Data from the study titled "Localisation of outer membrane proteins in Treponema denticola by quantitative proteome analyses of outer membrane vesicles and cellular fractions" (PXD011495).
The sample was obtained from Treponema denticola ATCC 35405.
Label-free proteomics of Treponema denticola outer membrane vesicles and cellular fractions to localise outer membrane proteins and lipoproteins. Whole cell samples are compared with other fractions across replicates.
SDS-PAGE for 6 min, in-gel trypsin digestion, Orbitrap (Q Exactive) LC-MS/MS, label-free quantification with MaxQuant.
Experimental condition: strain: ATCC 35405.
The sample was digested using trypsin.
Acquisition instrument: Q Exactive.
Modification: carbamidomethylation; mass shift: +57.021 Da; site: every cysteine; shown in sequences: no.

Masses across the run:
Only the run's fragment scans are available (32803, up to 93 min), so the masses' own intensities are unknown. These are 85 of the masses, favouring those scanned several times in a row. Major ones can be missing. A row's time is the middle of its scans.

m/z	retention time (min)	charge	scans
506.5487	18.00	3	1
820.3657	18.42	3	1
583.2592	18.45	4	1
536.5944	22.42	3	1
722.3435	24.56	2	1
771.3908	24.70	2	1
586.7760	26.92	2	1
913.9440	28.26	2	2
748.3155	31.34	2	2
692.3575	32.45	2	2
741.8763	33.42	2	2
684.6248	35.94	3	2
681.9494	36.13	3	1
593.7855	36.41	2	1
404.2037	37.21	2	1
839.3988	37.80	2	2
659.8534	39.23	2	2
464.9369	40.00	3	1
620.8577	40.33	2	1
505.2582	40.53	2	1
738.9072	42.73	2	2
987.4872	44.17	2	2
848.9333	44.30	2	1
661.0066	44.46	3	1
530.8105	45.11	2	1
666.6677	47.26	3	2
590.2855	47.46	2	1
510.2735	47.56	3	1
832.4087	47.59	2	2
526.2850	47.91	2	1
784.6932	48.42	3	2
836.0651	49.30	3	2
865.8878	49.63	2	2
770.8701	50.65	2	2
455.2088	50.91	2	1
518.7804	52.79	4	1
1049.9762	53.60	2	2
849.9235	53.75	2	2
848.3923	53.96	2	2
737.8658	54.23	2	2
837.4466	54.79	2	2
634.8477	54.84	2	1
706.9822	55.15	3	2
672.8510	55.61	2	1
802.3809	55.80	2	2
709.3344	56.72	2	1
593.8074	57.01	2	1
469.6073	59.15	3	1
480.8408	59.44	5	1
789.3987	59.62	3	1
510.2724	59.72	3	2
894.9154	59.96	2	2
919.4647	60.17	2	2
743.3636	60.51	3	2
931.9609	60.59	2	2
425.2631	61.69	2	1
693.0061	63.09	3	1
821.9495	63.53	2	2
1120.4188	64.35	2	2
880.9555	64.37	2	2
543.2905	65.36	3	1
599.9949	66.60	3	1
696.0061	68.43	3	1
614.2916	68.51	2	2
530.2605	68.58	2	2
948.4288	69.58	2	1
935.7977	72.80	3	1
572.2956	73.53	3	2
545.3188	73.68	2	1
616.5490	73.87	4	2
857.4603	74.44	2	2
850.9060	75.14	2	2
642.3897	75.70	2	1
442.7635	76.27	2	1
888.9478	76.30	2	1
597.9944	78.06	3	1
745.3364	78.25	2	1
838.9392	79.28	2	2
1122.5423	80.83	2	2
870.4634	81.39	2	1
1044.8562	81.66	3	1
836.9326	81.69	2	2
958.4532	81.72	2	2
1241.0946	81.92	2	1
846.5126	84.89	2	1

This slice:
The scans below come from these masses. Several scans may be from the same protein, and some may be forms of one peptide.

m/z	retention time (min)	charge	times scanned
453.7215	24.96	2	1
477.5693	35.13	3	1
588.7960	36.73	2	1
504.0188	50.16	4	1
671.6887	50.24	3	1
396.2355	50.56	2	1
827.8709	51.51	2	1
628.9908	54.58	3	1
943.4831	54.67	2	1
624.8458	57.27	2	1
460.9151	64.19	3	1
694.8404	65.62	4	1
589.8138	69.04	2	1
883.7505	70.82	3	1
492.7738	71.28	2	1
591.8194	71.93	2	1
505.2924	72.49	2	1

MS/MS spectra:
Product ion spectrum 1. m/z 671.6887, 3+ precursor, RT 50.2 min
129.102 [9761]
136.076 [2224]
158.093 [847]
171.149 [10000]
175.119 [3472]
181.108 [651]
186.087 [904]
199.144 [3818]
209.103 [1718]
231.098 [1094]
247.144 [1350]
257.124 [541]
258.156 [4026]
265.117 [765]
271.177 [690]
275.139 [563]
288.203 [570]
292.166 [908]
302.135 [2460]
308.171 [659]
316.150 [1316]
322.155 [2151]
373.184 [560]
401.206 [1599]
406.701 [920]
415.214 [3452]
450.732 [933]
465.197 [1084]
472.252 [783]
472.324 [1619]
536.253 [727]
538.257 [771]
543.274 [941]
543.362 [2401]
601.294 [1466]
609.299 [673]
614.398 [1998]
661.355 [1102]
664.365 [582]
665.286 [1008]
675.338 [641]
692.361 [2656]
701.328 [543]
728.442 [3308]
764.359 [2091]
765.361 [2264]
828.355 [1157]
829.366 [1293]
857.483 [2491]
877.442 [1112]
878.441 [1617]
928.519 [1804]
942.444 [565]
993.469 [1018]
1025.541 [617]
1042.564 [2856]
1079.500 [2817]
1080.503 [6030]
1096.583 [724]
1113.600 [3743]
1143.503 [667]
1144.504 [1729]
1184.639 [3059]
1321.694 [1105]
Leading candidate: KYTEAVHAANAENAAALLR - very high, 99%
Source protein: Small ribosomal subunit protein bS20 (rpsT, Q73M02)
Explained peaks:
136.076 → immonium Y
158.093 → y1-NH3
175.119 → y1
257.124 → internal-AAN
271.177 → y2-NH3
275.139 → b2-NH3
288.203 → y2
292.166 → b2
302.135 → internal-TEA
308.171 → internal-AVH
406.701 → b7-NH3++
415.214 → b7++
450.732 → b8++
465.197 → internal-YTEA
472.324 → y4
543.274 → b10++
543.362 → y5
614.398 → y6
661.355 → y13++
664.365 → a6
675.338 → b6-NH3
692.361 → b6
728.442 → y7
857.483 → y8
928.519 → y9
1025.541 → y10-NH3
1042.564 → y10
1096.583 → y11-NH3
1113.600 → y11
1184.639 → y12
1321.694 → y13
Probably co-isolated: VVSDLYEVDM(ox)R, charge 2, m/z 671.32; its peaks: b2 199.144, y2 322.155, b4 401.206, y4 536.253, y6 828.355, y9 1143.503

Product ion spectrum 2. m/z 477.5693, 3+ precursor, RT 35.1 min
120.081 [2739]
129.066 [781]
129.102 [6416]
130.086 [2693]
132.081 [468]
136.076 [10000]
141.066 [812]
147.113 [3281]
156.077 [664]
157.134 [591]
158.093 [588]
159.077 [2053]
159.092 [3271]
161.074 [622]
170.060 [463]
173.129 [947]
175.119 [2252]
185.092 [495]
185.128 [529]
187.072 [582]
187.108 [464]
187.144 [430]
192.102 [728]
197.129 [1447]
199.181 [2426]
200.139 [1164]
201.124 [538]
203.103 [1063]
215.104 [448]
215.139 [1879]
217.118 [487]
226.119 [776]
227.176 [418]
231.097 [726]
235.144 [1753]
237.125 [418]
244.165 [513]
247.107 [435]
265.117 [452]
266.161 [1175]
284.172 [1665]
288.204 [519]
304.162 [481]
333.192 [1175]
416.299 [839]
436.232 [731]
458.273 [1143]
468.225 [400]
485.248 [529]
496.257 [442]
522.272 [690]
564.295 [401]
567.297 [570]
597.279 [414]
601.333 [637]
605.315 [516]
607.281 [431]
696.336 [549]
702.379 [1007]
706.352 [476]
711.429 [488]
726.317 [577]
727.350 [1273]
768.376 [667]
Leading candidate: VYTENKEAYWK - high, 90%
Source protein: HNH nuclease domain-containing protein (TDE_0228, Q73R63)
Explained peaks:
129.102 → y1-H2O
130.086 → y1-NH3
136.076 → immonium Y
147.113 → y1
159.092 → immonium W
235.144 → a2
333.192 → y2
468.225 → b8++
496.257 → y3
567.297 → y4
607.281 → b5
696.336 → y5

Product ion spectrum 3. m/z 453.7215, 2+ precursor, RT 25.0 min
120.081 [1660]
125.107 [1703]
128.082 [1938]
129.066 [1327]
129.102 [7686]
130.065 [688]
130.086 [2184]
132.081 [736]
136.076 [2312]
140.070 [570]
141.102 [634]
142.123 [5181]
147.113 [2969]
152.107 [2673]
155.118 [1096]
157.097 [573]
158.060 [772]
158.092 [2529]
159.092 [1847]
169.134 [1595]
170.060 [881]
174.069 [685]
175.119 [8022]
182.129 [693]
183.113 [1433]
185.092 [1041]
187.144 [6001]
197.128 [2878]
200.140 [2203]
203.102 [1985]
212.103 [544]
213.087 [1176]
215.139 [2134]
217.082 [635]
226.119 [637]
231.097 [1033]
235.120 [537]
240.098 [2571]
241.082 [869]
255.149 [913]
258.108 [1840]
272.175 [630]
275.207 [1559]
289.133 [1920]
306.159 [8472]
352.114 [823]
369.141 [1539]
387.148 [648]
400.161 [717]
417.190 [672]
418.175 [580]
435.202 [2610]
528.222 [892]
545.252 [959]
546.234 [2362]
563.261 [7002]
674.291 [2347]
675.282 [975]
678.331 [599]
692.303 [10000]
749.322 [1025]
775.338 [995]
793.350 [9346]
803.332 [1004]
Leading candidate: LTEQEMR - very high, 99%
Source protein: TIR domain-containing protein (TDE_1618, Q73M91)
Explained peaks:
158.092 → y1-NH3
175.119 → y1
187.144 → a2
197.128 → b2-H2O
203.102 → internal-TE-CO
213.087 → internal-TE-H2O
215.139 → b2
231.097 → internal-TE
240.098 → internal-EQ-H2O
258.108 → internal-EQ
289.133 → y2-NH3
306.159 → y2
369.141 → internal-EQE-H2O
387.148 → internal-EQE
417.190 → y3-H2O
418.175 → y3-NH3
435.202 → y3
545.252 → y4-H2O
546.234 → y4-NH3
563.261 → y4
674.291 → y5-H2O
675.282 → y5-NH3
692.303 → y5
775.338 → y6-H2O
793.350 → y6

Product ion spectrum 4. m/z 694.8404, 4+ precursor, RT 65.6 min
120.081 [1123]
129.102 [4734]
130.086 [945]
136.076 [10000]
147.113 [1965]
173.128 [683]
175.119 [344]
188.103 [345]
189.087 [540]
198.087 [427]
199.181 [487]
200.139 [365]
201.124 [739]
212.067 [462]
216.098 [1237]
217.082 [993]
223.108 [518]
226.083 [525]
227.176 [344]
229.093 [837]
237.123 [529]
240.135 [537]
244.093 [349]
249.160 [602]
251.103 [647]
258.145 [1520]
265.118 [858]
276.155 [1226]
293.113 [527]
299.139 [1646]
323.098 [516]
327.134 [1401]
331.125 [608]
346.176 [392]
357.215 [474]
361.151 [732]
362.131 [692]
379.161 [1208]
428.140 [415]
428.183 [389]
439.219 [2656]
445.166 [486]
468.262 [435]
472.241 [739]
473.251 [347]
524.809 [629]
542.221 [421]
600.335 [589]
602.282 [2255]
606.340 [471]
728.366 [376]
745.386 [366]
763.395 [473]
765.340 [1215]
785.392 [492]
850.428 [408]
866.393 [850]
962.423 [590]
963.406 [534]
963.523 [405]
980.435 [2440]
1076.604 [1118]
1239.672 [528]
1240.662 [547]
Leading candidate: KLDDKYSLLYSENNINTYYYEK - very high, 99%
Source protein: TIR domain-containing protein (TDE_1618, Q73M91)
Explained peaks:
129.102 → y1-H2O
130.086 → y1-NH3
136.076 → immonium Y
147.113 → y1
173.128 → internal-SL-CO
188.103 → internal-NT-CO
189.087 → internal-SE-CO
198.087 → internal-NT-H2O
199.181 → internal-LL-CO
201.124 → internal-SL
216.098 → internal-NT
217.082 → internal-SE
223.108 → internal-YS-CO
226.083 → internal-EN-H2O
227.176 → internal-LL
229.093 → internal-NN
237.123 → internal-TY-CO
244.093 → internal-EN
251.103 → internal-YS
258.145 → y2-H2O
265.118 → internal-TY
276.155 → y2
293.113 → internal-YE
299.139 → internal-YY-CO
327.134 → internal-YY
331.125 → internal-SEN
357.215 → b3
361.151 → internal-NTY-H2O
379.161 → internal-NTY
428.183 → internal-TYY
439.219 → y3
445.166 → internal-SENN
472.241 → b4
473.251 → b8-H2O++
542.221 → internal-NTYY
600.335 → b5
602.282 → y4
728.366 → b12++
745.386 → b6-H2O
763.395 → b6
765.340 → y5
785.392 → b13++
850.428 → b7
866.393 → y6
962.423 → y7-H2O
963.406 → y7-NH3
963.523 → b8
980.435 → y7
1076.604 → b9
1239.672 → b10

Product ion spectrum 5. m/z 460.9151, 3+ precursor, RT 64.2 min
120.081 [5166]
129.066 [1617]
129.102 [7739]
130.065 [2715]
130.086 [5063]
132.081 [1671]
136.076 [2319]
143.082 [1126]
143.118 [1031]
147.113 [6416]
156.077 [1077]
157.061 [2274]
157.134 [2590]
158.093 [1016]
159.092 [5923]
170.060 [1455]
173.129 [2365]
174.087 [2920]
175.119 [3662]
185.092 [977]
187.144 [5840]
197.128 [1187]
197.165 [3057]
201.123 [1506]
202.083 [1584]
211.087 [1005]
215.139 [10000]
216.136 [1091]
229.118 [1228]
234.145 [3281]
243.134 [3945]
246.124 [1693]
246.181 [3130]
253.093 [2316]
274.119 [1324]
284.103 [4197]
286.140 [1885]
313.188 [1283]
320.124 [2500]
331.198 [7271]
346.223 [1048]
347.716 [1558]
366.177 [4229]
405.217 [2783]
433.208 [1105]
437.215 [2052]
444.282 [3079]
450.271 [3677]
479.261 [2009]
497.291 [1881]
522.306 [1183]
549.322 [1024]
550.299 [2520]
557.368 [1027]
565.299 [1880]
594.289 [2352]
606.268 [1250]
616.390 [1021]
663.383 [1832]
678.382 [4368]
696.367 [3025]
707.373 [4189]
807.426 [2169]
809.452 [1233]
Leading candidate: NSWAIDHILPSK - very high, 99%
Source protein: HNH nuclease domain-containing protein (TDE_0228, Q73R63)
Explained peaks:
129.102 → y1-H2O
130.086 → y1-NH3
147.113 → y1
159.092 → immonium W
174.087 → a2
202.083 → b2
216.136 → y2-H2O
234.145 → y2
313.188 → y3-H2O
331.198 → y3
347.716 → y6++
366.177 → internal-IDH
437.215 → internal-AIDH
444.282 → y4
479.261 → internal-IDHI
497.291 → y9++
557.368 → y5
565.299 → b10-H2O++
809.452 → y7

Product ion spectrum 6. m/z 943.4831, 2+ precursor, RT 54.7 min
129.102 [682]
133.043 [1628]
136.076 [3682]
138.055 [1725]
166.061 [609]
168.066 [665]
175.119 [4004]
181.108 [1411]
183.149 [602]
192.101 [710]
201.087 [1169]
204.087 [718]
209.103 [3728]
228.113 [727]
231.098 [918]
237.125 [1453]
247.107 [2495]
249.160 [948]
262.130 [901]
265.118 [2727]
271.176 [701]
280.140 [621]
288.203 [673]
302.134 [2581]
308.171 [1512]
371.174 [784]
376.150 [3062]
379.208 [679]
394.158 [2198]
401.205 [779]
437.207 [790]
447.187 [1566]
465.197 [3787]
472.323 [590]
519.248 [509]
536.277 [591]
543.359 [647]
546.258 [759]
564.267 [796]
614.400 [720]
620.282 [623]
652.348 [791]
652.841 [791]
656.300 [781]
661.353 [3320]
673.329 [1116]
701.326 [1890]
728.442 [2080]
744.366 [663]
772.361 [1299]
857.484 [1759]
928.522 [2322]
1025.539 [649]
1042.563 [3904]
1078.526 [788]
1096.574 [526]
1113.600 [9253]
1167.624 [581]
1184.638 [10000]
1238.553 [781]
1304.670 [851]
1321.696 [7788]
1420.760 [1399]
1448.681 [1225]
Leading candidate: YTEAVHAANAENAAALLR isolated at M+1 - very high, 99%
Source protein: Small ribosomal subunit protein bS20 (rpsT, Q73M02)
Explained peaks:
136.076 → immonium Y
175.119 → y1
181.108 → internal-HA-CO
201.087 → internal-EA
209.103 → internal-HA
231.098 → internal-TE
237.125 → a2
247.107 → b2-H2O
265.118 → b2
271.176 → y2-NH3
280.140 → internal-HAA
288.203 → y2
302.134 → internal-TEA
308.171 → internal-AVH
376.150 → b3-H2O
379.208 → internal-AVHA
394.158 → b3
401.205 → internal-TEAV
447.187 → b4-H2O
465.197 → b4
472.323 → y4
543.359 → y5
546.258 → b5-H2O
564.267 → b5
614.400 → y6
652.348 → y13-H2O++
652.841 → y13-NH3++
661.353 → y13++
673.329 → a6
701.326 → b6
728.442 → y7
744.366 → a7
772.361 → b7
857.484 → y8
928.522 → y9
1025.539 → y10-NH3
1042.563 → y10
1096.574 → y11-NH3
1113.600 → y11
1184.638 → y12
1304.670 → y13-NH3
1321.696 → y13
1420.760 → y14

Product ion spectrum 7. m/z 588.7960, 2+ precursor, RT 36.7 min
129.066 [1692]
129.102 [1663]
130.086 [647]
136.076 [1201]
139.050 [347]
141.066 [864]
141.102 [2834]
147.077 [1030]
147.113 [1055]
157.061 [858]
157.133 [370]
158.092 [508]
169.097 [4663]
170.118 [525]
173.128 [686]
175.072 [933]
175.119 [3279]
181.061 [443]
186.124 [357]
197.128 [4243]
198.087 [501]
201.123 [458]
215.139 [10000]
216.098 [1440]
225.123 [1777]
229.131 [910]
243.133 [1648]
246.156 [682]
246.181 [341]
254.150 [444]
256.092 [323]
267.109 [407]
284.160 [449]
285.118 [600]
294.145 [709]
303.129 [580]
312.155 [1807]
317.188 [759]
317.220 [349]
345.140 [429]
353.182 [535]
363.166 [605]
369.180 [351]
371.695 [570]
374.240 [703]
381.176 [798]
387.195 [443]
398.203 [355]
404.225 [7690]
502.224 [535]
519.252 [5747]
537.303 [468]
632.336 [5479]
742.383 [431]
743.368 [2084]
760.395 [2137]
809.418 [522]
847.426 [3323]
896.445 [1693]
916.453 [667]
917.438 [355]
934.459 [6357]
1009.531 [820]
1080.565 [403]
Leading candidate: ELSSQLDSAAR - very high, 99%
Source protein: Small ribosomal subunit protein bS20 (rpsT, Q73M02)
Explained peaks:
147.077 → internal-SS-CO
157.061 → internal-SS-H2O
158.092 → y1-NH3
173.128 → internal-LS-CO
175.072 → internal-SS
175.119 → y1
198.087 → internal-SQ-H2O
201.123 → internal-LS
215.139 → a2
216.098 → internal-SQ
225.123 → b2-H2O
229.131 → y2-NH3
243.133 → b2
246.156 → y2
285.118 → internal-SSQ-H2O
303.129 → internal-SSQ
312.155 → b3-H2O
345.140 → internal-DSAA
371.695 → y7-H2O++
387.195 → y4-NH3
404.225 → y4
502.224 → y5-NH3
519.252 → y5
632.336 → y6
742.383 → y7-H2O
743.368 → y7-NH3
760.395 → y7
847.426 → y8
916.453 → y9-H2O
917.438 → y9-NH3
934.459 → y9

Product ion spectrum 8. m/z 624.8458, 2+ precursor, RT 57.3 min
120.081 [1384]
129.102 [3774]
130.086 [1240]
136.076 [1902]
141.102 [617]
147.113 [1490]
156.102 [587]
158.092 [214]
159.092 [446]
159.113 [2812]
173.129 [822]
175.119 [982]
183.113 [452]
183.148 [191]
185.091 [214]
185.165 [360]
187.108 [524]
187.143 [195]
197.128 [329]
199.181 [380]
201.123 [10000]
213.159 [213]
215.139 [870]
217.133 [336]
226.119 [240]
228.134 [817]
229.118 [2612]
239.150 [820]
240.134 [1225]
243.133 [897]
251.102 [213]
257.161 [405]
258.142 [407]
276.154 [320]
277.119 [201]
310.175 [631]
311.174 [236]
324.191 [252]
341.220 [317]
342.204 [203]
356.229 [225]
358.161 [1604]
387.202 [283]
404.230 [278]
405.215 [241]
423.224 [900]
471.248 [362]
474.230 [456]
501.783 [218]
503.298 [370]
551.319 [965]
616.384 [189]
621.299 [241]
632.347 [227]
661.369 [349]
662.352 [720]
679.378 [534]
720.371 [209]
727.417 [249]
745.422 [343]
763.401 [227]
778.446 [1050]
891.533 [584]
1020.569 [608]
Leading candidate: DIELVQKFEK - very high, 99%
Source protein: TIR domain-containing protein (TDE_1618, Q73M91)
Explained peaks:
120.081 → immonium F
129.102 → y1-H2O
130.086 → y1-NH3
147.113 → y1
185.165 → internal-LV-CO
201.123 → a2
213.159 → internal-LV
215.139 → internal-IE-CO
228.134 → internal-VQ
229.118 → b2
243.133 → internal-IE
257.161 → internal-QK
258.142 → y2-H2O
276.154 → y2
277.119 → internal-FE
324.191 → internal-ELV-H2O
341.220 → internal-LVQ
342.204 → internal-ELV
356.229 → internal-VQK
358.161 → b3
404.230 → internal-QKF
405.215 → y3-H2O
423.224 → y3
471.248 → b4
501.783 → y8-H2O++
503.298 → internal-VQKF
551.319 → y4
661.369 → y5-H2O
662.352 → y5-NH3
679.378 → y5
778.446 → y6
891.533 → y7
1020.569 → y8

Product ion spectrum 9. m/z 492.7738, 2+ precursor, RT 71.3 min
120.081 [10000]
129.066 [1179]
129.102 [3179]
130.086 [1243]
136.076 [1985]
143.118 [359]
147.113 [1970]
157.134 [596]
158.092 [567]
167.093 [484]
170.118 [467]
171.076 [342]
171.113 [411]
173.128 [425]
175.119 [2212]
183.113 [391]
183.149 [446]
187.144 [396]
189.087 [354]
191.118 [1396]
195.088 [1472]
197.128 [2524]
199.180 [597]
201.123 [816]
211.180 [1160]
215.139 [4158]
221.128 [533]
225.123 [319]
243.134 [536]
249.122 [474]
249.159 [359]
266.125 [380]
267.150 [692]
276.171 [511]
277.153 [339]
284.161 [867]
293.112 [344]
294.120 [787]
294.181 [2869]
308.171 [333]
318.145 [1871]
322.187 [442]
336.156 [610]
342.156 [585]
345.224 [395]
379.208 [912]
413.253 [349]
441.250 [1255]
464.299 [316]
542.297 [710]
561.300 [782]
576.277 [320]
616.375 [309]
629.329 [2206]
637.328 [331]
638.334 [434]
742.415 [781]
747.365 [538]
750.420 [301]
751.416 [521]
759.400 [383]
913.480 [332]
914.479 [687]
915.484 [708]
Leading candidate: EIISTFFK - very high, 99%
Source protein: ABC transporter, ATP-binding protein, HlyB family (TDE_0028, Q73RQ7)
Explained peaks:
120.081 → immonium F
129.102 → y1-H2O
130.086 → y1-NH3
147.113 → y1
171.076 → internal-ST-H2O
173.128 → internal-IS-CO
183.113 → internal-IS-H2O
189.087 → internal-ST
201.123 → internal-IS
215.139 → a2
221.128 → internal-TF-CO
225.123 → b2-H2O
243.134 → b2
249.122 → internal-TF
276.171 → y2-H2O
277.153 → y2-NH3
294.181 → y2
318.145 → internal-STF-H2O
336.156 → internal-STF
441.250 → y3
542.297 → y4
629.329 → y5
742.415 → y6

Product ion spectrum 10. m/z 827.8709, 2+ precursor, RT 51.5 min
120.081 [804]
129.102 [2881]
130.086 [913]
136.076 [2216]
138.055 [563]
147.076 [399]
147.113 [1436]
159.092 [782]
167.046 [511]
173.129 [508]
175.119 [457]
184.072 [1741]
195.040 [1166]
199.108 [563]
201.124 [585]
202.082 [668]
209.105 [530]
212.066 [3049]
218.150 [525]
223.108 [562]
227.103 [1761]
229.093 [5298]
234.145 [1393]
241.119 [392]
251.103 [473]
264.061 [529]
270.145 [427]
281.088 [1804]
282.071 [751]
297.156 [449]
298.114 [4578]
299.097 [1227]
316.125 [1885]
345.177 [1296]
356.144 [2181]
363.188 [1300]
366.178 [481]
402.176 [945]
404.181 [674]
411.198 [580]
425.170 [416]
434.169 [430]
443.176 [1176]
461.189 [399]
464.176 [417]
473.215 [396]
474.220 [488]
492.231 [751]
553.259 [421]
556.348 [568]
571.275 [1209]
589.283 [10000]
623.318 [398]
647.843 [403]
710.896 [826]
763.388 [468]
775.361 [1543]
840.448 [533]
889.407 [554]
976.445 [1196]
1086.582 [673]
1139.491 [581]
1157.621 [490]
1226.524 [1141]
Leading candidate: NNSLSYSNWPEESK - very high, 99%
Source protein: HNH nuclease domain-containing protein (TDE_0228, Q73R63)
Explained peaks:
129.102 → y1-H2O
130.086 → y1-NH3
136.076 → immonium Y
147.113 → y1
159.092 → immonium W
173.129 → internal-SL-CO
184.072 → internal-NS-H2O
199.108 → internal-PE-CO
201.124 → internal-SL
202.082 → internal-NS
212.066 → b2-NH3
223.108 → internal-SY-CO
227.103 → internal-PE
229.093 → b2
234.145 → y2
251.103 → internal-SY
298.114 → b3-H2O
299.097 → b3-NH3
316.125 → b3
345.177 → y3-H2O
356.144 → internal-PEE
363.188 → y3
411.198 → b4-H2O
443.176 → internal-PEES
474.220 → y4-H2O
492.231 → y4
571.275 → y5-H2O
589.283 → y5
775.361 → y6
889.407 → y7
976.445 → y8
1139.491 → y9
1226.524 → y10

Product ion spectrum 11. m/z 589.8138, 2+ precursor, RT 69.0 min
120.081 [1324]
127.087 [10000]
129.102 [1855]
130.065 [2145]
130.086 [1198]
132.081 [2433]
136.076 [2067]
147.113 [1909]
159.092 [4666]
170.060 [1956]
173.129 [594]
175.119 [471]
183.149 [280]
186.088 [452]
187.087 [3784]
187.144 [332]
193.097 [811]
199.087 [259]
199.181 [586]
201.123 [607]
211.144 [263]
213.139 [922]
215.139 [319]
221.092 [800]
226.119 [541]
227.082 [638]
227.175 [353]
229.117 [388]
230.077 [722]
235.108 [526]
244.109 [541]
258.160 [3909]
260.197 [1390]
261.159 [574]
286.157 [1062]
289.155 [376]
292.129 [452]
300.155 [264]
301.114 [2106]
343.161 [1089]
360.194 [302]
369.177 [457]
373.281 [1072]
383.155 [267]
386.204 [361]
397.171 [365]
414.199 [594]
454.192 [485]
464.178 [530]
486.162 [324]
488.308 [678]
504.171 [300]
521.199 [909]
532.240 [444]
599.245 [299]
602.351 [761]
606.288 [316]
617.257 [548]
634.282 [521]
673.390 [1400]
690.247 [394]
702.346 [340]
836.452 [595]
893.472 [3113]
Leading candidate: VWGYANDLLK - very high, 98%
Source protein: TIR domain-containing protein (TDE_1618, Q73M91)
Explained peaks:
129.102 → y1-H2O
130.086 → y1-NH3
136.076 → immonium Y
147.113 → y1
159.092 → immonium W
258.160 → a2
260.197 → y2
286.157 → b2
292.129 → internal-GYA
301.114 → internal-AND
343.161 → internal-NDL
373.281 → y3
414.199 → internal-ANDL
464.178 → internal-YAND
488.308 → y4
602.351 → y5
673.390 → y6
836.452 → y7
893.472 → y8

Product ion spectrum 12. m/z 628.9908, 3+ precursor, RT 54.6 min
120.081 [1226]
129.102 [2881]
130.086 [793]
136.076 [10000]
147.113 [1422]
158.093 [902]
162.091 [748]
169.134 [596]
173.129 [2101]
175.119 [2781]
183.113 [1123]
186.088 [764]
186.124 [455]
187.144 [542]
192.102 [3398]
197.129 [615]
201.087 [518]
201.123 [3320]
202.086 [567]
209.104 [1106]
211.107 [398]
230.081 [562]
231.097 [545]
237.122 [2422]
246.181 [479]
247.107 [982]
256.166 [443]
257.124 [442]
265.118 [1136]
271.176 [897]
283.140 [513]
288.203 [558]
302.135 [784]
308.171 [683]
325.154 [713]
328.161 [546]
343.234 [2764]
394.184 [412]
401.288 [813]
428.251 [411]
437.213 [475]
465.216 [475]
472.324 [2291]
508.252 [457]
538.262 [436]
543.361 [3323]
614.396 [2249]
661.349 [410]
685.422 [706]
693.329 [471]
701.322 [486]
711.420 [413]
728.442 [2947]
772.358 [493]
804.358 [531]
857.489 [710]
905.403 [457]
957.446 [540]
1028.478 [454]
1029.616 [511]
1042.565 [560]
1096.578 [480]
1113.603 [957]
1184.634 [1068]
Against scan 1, the neutral mass is about 128.09 Da lighter. Shared peaks include scan 1's y5, y6, y7, y8, y10, y11, y12 and y13++.
Leading candidate: YTEAVHAANAENAAALLR - very high, 99%
Source protein: Small ribosomal subunit protein bS20 (rpsT, Q73M02)
Explained peaks:
136.076 → immonium Y
158.093 → y1-NH3
175.119 → y1
186.088 → internal-AN
201.087 → internal-EA
209.104 → internal-HA
231.097 → internal-TE
237.122 → a2
247.107 → b2-H2O
256.166 → internal-AAL
257.124 → internal-AAN
265.118 → b2
271.176 → y2-NH3
288.203 → y2
302.135 → internal-TEA
308.171 → internal-AVH
328.161 → internal-AANA
394.184 → internal-HAAN
401.288 → y3
437.213 → internal-EAVH
472.324 → y4
543.361 → y5
614.396 → y6
661.349 → y13++
701.322 → b6
711.420 → y7-NH3
728.442 → y7
772.358 → b7
857.489 → y8
957.446 → b9
1028.478 → b10
1042.565 → y10
1096.578 → y11-NH3
1113.603 → y11
1184.634 → y12

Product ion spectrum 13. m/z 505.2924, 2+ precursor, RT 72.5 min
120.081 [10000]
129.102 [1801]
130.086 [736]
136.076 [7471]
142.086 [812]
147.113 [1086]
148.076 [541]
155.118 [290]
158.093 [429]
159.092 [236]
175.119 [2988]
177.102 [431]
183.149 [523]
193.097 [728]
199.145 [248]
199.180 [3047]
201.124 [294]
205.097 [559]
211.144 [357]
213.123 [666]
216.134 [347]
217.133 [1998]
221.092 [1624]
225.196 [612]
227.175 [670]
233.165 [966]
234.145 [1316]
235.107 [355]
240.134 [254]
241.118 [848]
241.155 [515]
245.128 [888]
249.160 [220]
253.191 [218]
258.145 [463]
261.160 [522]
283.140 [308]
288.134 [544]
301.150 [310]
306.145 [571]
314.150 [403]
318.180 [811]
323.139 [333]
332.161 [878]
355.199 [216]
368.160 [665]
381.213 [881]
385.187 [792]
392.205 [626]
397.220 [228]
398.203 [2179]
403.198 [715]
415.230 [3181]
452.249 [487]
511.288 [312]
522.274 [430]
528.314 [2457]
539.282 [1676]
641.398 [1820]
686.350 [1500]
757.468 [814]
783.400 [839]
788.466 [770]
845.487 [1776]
Leading candidate: ILPFSAFSK - high, 90%
Source protein: HNH nuclease domain-containing protein (TDE_0228, Q73R63)
Explained peaks:
120.081 → immonium F
129.102 → y1-H2O
130.086 → y1-NH3
147.113 → y1
199.180 → a2
216.134 → y2-H2O
227.175 → b2
234.145 → y2
288.134 → internal-FSA-H2O
306.145 → internal-FSA
314.150 → internal-PFS-H2O
332.161 → internal-PFS
381.213 → y3
392.205 → y7++
403.198 → internal-PFSA
452.249 → y4
539.282 → y5
686.350 → y6
783.400 → y7

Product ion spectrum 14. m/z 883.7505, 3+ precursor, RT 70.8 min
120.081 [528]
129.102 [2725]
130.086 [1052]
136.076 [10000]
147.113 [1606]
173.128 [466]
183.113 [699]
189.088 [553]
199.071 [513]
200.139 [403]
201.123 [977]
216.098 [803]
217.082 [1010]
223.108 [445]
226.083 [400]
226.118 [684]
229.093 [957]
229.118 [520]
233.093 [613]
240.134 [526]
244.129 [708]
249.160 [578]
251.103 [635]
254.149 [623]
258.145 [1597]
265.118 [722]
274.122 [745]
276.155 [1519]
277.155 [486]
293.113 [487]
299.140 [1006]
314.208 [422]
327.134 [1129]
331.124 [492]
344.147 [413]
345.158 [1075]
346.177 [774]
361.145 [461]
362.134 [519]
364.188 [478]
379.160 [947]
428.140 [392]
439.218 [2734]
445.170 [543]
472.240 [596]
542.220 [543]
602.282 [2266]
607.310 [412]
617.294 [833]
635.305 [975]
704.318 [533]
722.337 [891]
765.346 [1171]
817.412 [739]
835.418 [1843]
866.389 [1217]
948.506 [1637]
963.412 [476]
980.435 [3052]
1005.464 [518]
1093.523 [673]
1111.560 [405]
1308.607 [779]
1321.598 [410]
Leading candidate: LDDKYSLLYSENNINTYYYEK isolated at M+1 - high, 95%
Source protein: TIR domain-containing protein (TDE_1618, Q73M91)
Explained peaks:
129.102 → y1-H2O
130.086 → y1-NH3
136.076 → immonium Y
147.113 → y1
189.088 → internal-SE-CO
199.071 → internal-SE-H2O
201.123 → a2
216.098 → internal-NT
217.082 → internal-SE
223.108 → internal-YS-CO
229.093 → internal-NN
229.118 → b2
233.093 → internal-YS-H2O
244.129 → internal-DK
249.160 → internal-LY-CO
251.103 → internal-YS
258.145 → y2-H2O
265.118 → internal-TY
276.155 → y2
277.155 → internal-LY
293.113 → internal-YE
299.140 → internal-YY-CO
314.208 → internal-SLL
327.134 → internal-YY
331.124 → internal-SEN
344.147 → b3
346.177 → internal-YSL-H2O
364.188 → internal-YSL
379.160 → internal-NTY
439.218 → y3
445.170 → internal-SENN
472.240 → b4
602.282 → y4
607.310 → a5
617.294 → b5-H2O
635.305 → b5
704.318 → b6-H2O
722.337 → b6
765.346 → y5
817.412 → b7-H2O
835.418 → b7
866.389 → y6
948.506 → b8
963.412 → y7-NH3
980.435 → y7
1093.523 → y8
1111.560 → b9
1321.598 → y10

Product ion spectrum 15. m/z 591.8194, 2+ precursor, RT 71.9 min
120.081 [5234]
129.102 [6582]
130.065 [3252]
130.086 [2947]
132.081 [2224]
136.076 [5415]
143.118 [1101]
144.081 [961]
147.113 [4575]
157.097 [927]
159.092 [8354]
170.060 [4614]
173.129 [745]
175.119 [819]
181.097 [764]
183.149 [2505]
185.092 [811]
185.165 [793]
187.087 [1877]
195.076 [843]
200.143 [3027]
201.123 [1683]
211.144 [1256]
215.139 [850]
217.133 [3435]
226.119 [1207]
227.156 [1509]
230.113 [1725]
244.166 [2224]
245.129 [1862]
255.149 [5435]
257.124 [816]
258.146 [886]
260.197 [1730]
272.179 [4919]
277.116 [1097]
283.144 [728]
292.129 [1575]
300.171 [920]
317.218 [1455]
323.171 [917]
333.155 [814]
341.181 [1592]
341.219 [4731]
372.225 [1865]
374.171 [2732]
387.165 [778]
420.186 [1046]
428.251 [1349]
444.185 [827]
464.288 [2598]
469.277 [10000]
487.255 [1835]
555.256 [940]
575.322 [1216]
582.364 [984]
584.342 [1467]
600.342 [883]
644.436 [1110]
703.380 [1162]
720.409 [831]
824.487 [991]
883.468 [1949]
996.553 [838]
Leading candidate: WLYQQFGIK - very high, 99%
Source protein: TIR domain-containing protein (TDE_1618, Q73M91)
Explained peaks:
120.081 → immonium F
129.102 → y1-H2O
130.086 → y1-NH3
136.076 → immonium Y
147.113 → y1
159.092 → immonium W
260.197 → y2
272.179 → a2
300.171 → b2
317.218 → y3
333.155 → internal-QFG
420.186 → internal-YQQ
464.288 → y4
575.322 → y5-NH3
703.380 → y6-NH3
720.409 → y6
883.468 → y7
996.553 → y8

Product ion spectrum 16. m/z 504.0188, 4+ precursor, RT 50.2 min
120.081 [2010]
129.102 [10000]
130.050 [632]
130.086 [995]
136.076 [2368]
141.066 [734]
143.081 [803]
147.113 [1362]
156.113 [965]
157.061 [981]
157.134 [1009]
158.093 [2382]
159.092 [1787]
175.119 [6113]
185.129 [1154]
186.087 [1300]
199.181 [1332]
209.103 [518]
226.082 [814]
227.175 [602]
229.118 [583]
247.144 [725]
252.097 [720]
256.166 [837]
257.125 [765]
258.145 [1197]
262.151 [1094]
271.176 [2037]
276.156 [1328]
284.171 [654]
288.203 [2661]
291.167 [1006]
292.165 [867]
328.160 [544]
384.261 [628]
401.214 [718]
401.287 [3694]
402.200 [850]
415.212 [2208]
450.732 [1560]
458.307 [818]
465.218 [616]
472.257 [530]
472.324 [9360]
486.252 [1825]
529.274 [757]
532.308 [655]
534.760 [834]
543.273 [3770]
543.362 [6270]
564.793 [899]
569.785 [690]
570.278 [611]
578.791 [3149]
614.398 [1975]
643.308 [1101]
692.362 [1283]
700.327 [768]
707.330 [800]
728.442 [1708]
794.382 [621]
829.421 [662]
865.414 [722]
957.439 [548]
Same neutral mass as scan 1, at another charge and at about the same time. Recurring here: scan 1's b8++, b10++, y1, y2, y4, y5, y6 and y7.
Leading candidate: KYTEAVHAANAENAAALLR - very high, 99%
Source protein: Small ribosomal subunit protein bS20 (rpsT, Q73M02)
Explained peaks:
136.076 → immonium Y
143.081 → internal-AA
157.134 → internal-AL-CO
158.093 → y1-NH3
175.119 → y1
185.129 → internal-AL
186.087 → internal-AN
199.181 → internal-LL-CO
209.103 → internal-HA
227.175 → internal-LL
256.166 → internal-AAL
257.125 → internal-AAN
271.176 → y2-NH3
288.203 → y2
292.165 → b2
328.160 → internal-AANA
384.261 → y3-NH3
401.287 → y3
415.212 → b7++
450.732 → b8++
472.324 → y4
486.252 → b9++
534.760 → b10-NH3++
543.273 → b10++
543.362 → y5
569.785 → b11-H2O++
570.278 → b11-NH3++
578.791 → b11++
614.398 → y6
643.308 → b12++
692.362 → b6
700.327 → b13++
728.442 → y7
829.421 → b7

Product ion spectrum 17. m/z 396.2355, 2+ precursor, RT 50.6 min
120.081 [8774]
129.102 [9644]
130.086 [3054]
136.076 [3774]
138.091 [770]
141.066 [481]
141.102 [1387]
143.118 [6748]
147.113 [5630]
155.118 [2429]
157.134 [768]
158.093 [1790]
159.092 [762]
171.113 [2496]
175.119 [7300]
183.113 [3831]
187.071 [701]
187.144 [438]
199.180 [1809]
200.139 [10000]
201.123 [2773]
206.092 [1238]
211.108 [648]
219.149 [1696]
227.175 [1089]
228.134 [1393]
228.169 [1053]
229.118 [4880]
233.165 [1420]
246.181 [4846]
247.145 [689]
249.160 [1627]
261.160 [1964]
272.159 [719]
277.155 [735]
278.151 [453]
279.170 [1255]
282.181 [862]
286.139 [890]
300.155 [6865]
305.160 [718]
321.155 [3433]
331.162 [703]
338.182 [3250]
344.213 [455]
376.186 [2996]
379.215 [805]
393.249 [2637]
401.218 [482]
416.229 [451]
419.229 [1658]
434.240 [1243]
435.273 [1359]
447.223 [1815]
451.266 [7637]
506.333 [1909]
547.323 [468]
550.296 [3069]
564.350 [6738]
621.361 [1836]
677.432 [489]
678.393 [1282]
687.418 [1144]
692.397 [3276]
Leading candidate: VADLFVK - very high, 99%
Source protein: HNH nuclease domain-containing protein (TDE_0228, Q73R63)
Explained peaks:
120.081 → immonium F
129.102 → y1-H2O
130.086 → y1-NH3
143.118 → a2
147.113 → y1
171.113 → b2
228.169 → y2-H2O
246.181 → y2
286.139 → b3
300.155 → internal-ADL
376.186 → internal-DLF
393.249 → y3
447.223 → internal-ADLF
506.333 → y4
621.361 → y5
692.397 → y6

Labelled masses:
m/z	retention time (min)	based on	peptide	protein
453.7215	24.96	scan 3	LTEQEMR	TIR domain-containing protein (Q73M91)
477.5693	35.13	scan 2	VYTENKEAYWK	HNH nuclease domain-containing protein (Q73R63)
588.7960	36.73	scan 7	ELSSQLDSAAR	rpsT
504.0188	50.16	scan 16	KYTEAVHAANAENAAALLR	rpsT
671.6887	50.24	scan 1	KYTEAVHAANAENAAALLR	rpsT
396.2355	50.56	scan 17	VADLFVK	HNH nuclease domain-containing protein (Q73R63)
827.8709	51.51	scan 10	NNSLSYSNWPEESK	HNH nuclease domain-containing protein (Q73R63)
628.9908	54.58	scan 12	YTEAVHAANAENAAALLR	rpsT
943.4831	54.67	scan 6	YTEAVHAANAENAAALLR isolated at M+1	rpsT
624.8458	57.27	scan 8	DIELVQKFEK	TIR domain-containing protein (Q73M91)
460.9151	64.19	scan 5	NSWAIDHILPSK	HNH nuclease domain-containing protein (Q73R63)
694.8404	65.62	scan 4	KLDDKYSLLYSENNINTYYYEK	TIR domain-containing protein (Q73M91)
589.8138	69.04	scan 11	VWGYANDLLK	TIR domain-containing protein (Q73M91)
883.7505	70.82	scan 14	LDDKYSLLYSENNINTYYYEK isolated at M+1	TIR domain-containing protein (Q73M91)
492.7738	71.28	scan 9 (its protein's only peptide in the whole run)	EIISTFFK	ABC transporter, ATP-binding protein, HlyB family (Q73RQ7) (rests on one peptide)
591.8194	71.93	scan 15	WLYQQFGIK	TIR domain-containing protein (Q73M91)
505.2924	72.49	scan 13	ILPFSAFSK	HNH nuclease domain-containing protein (Q73R63)

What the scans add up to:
- Scans 1, 6, 7, 12 and 16: 3 peptides of Small ribosomal subunit protein bS20 (rpsT, Q73M02). These scans cover residues 33-62 of its 89 residues.
- Scans 2, 5, 10, 13 and 17: 5 peptides of HNH nuclease domain-containing protein (TDE_0228, Q73R63). These scans cover residues 68-81, 98-108, 116-124, 166-172 and 207-218 of its 330 residues.
- Scans 3, 4, 8, 11, 14 and 15: 6 peptides of TIR domain-containing protein (TDE_1618, Q73M91). These scans cover residues 78-96, 103-134 and 201-207 of its 278 residues.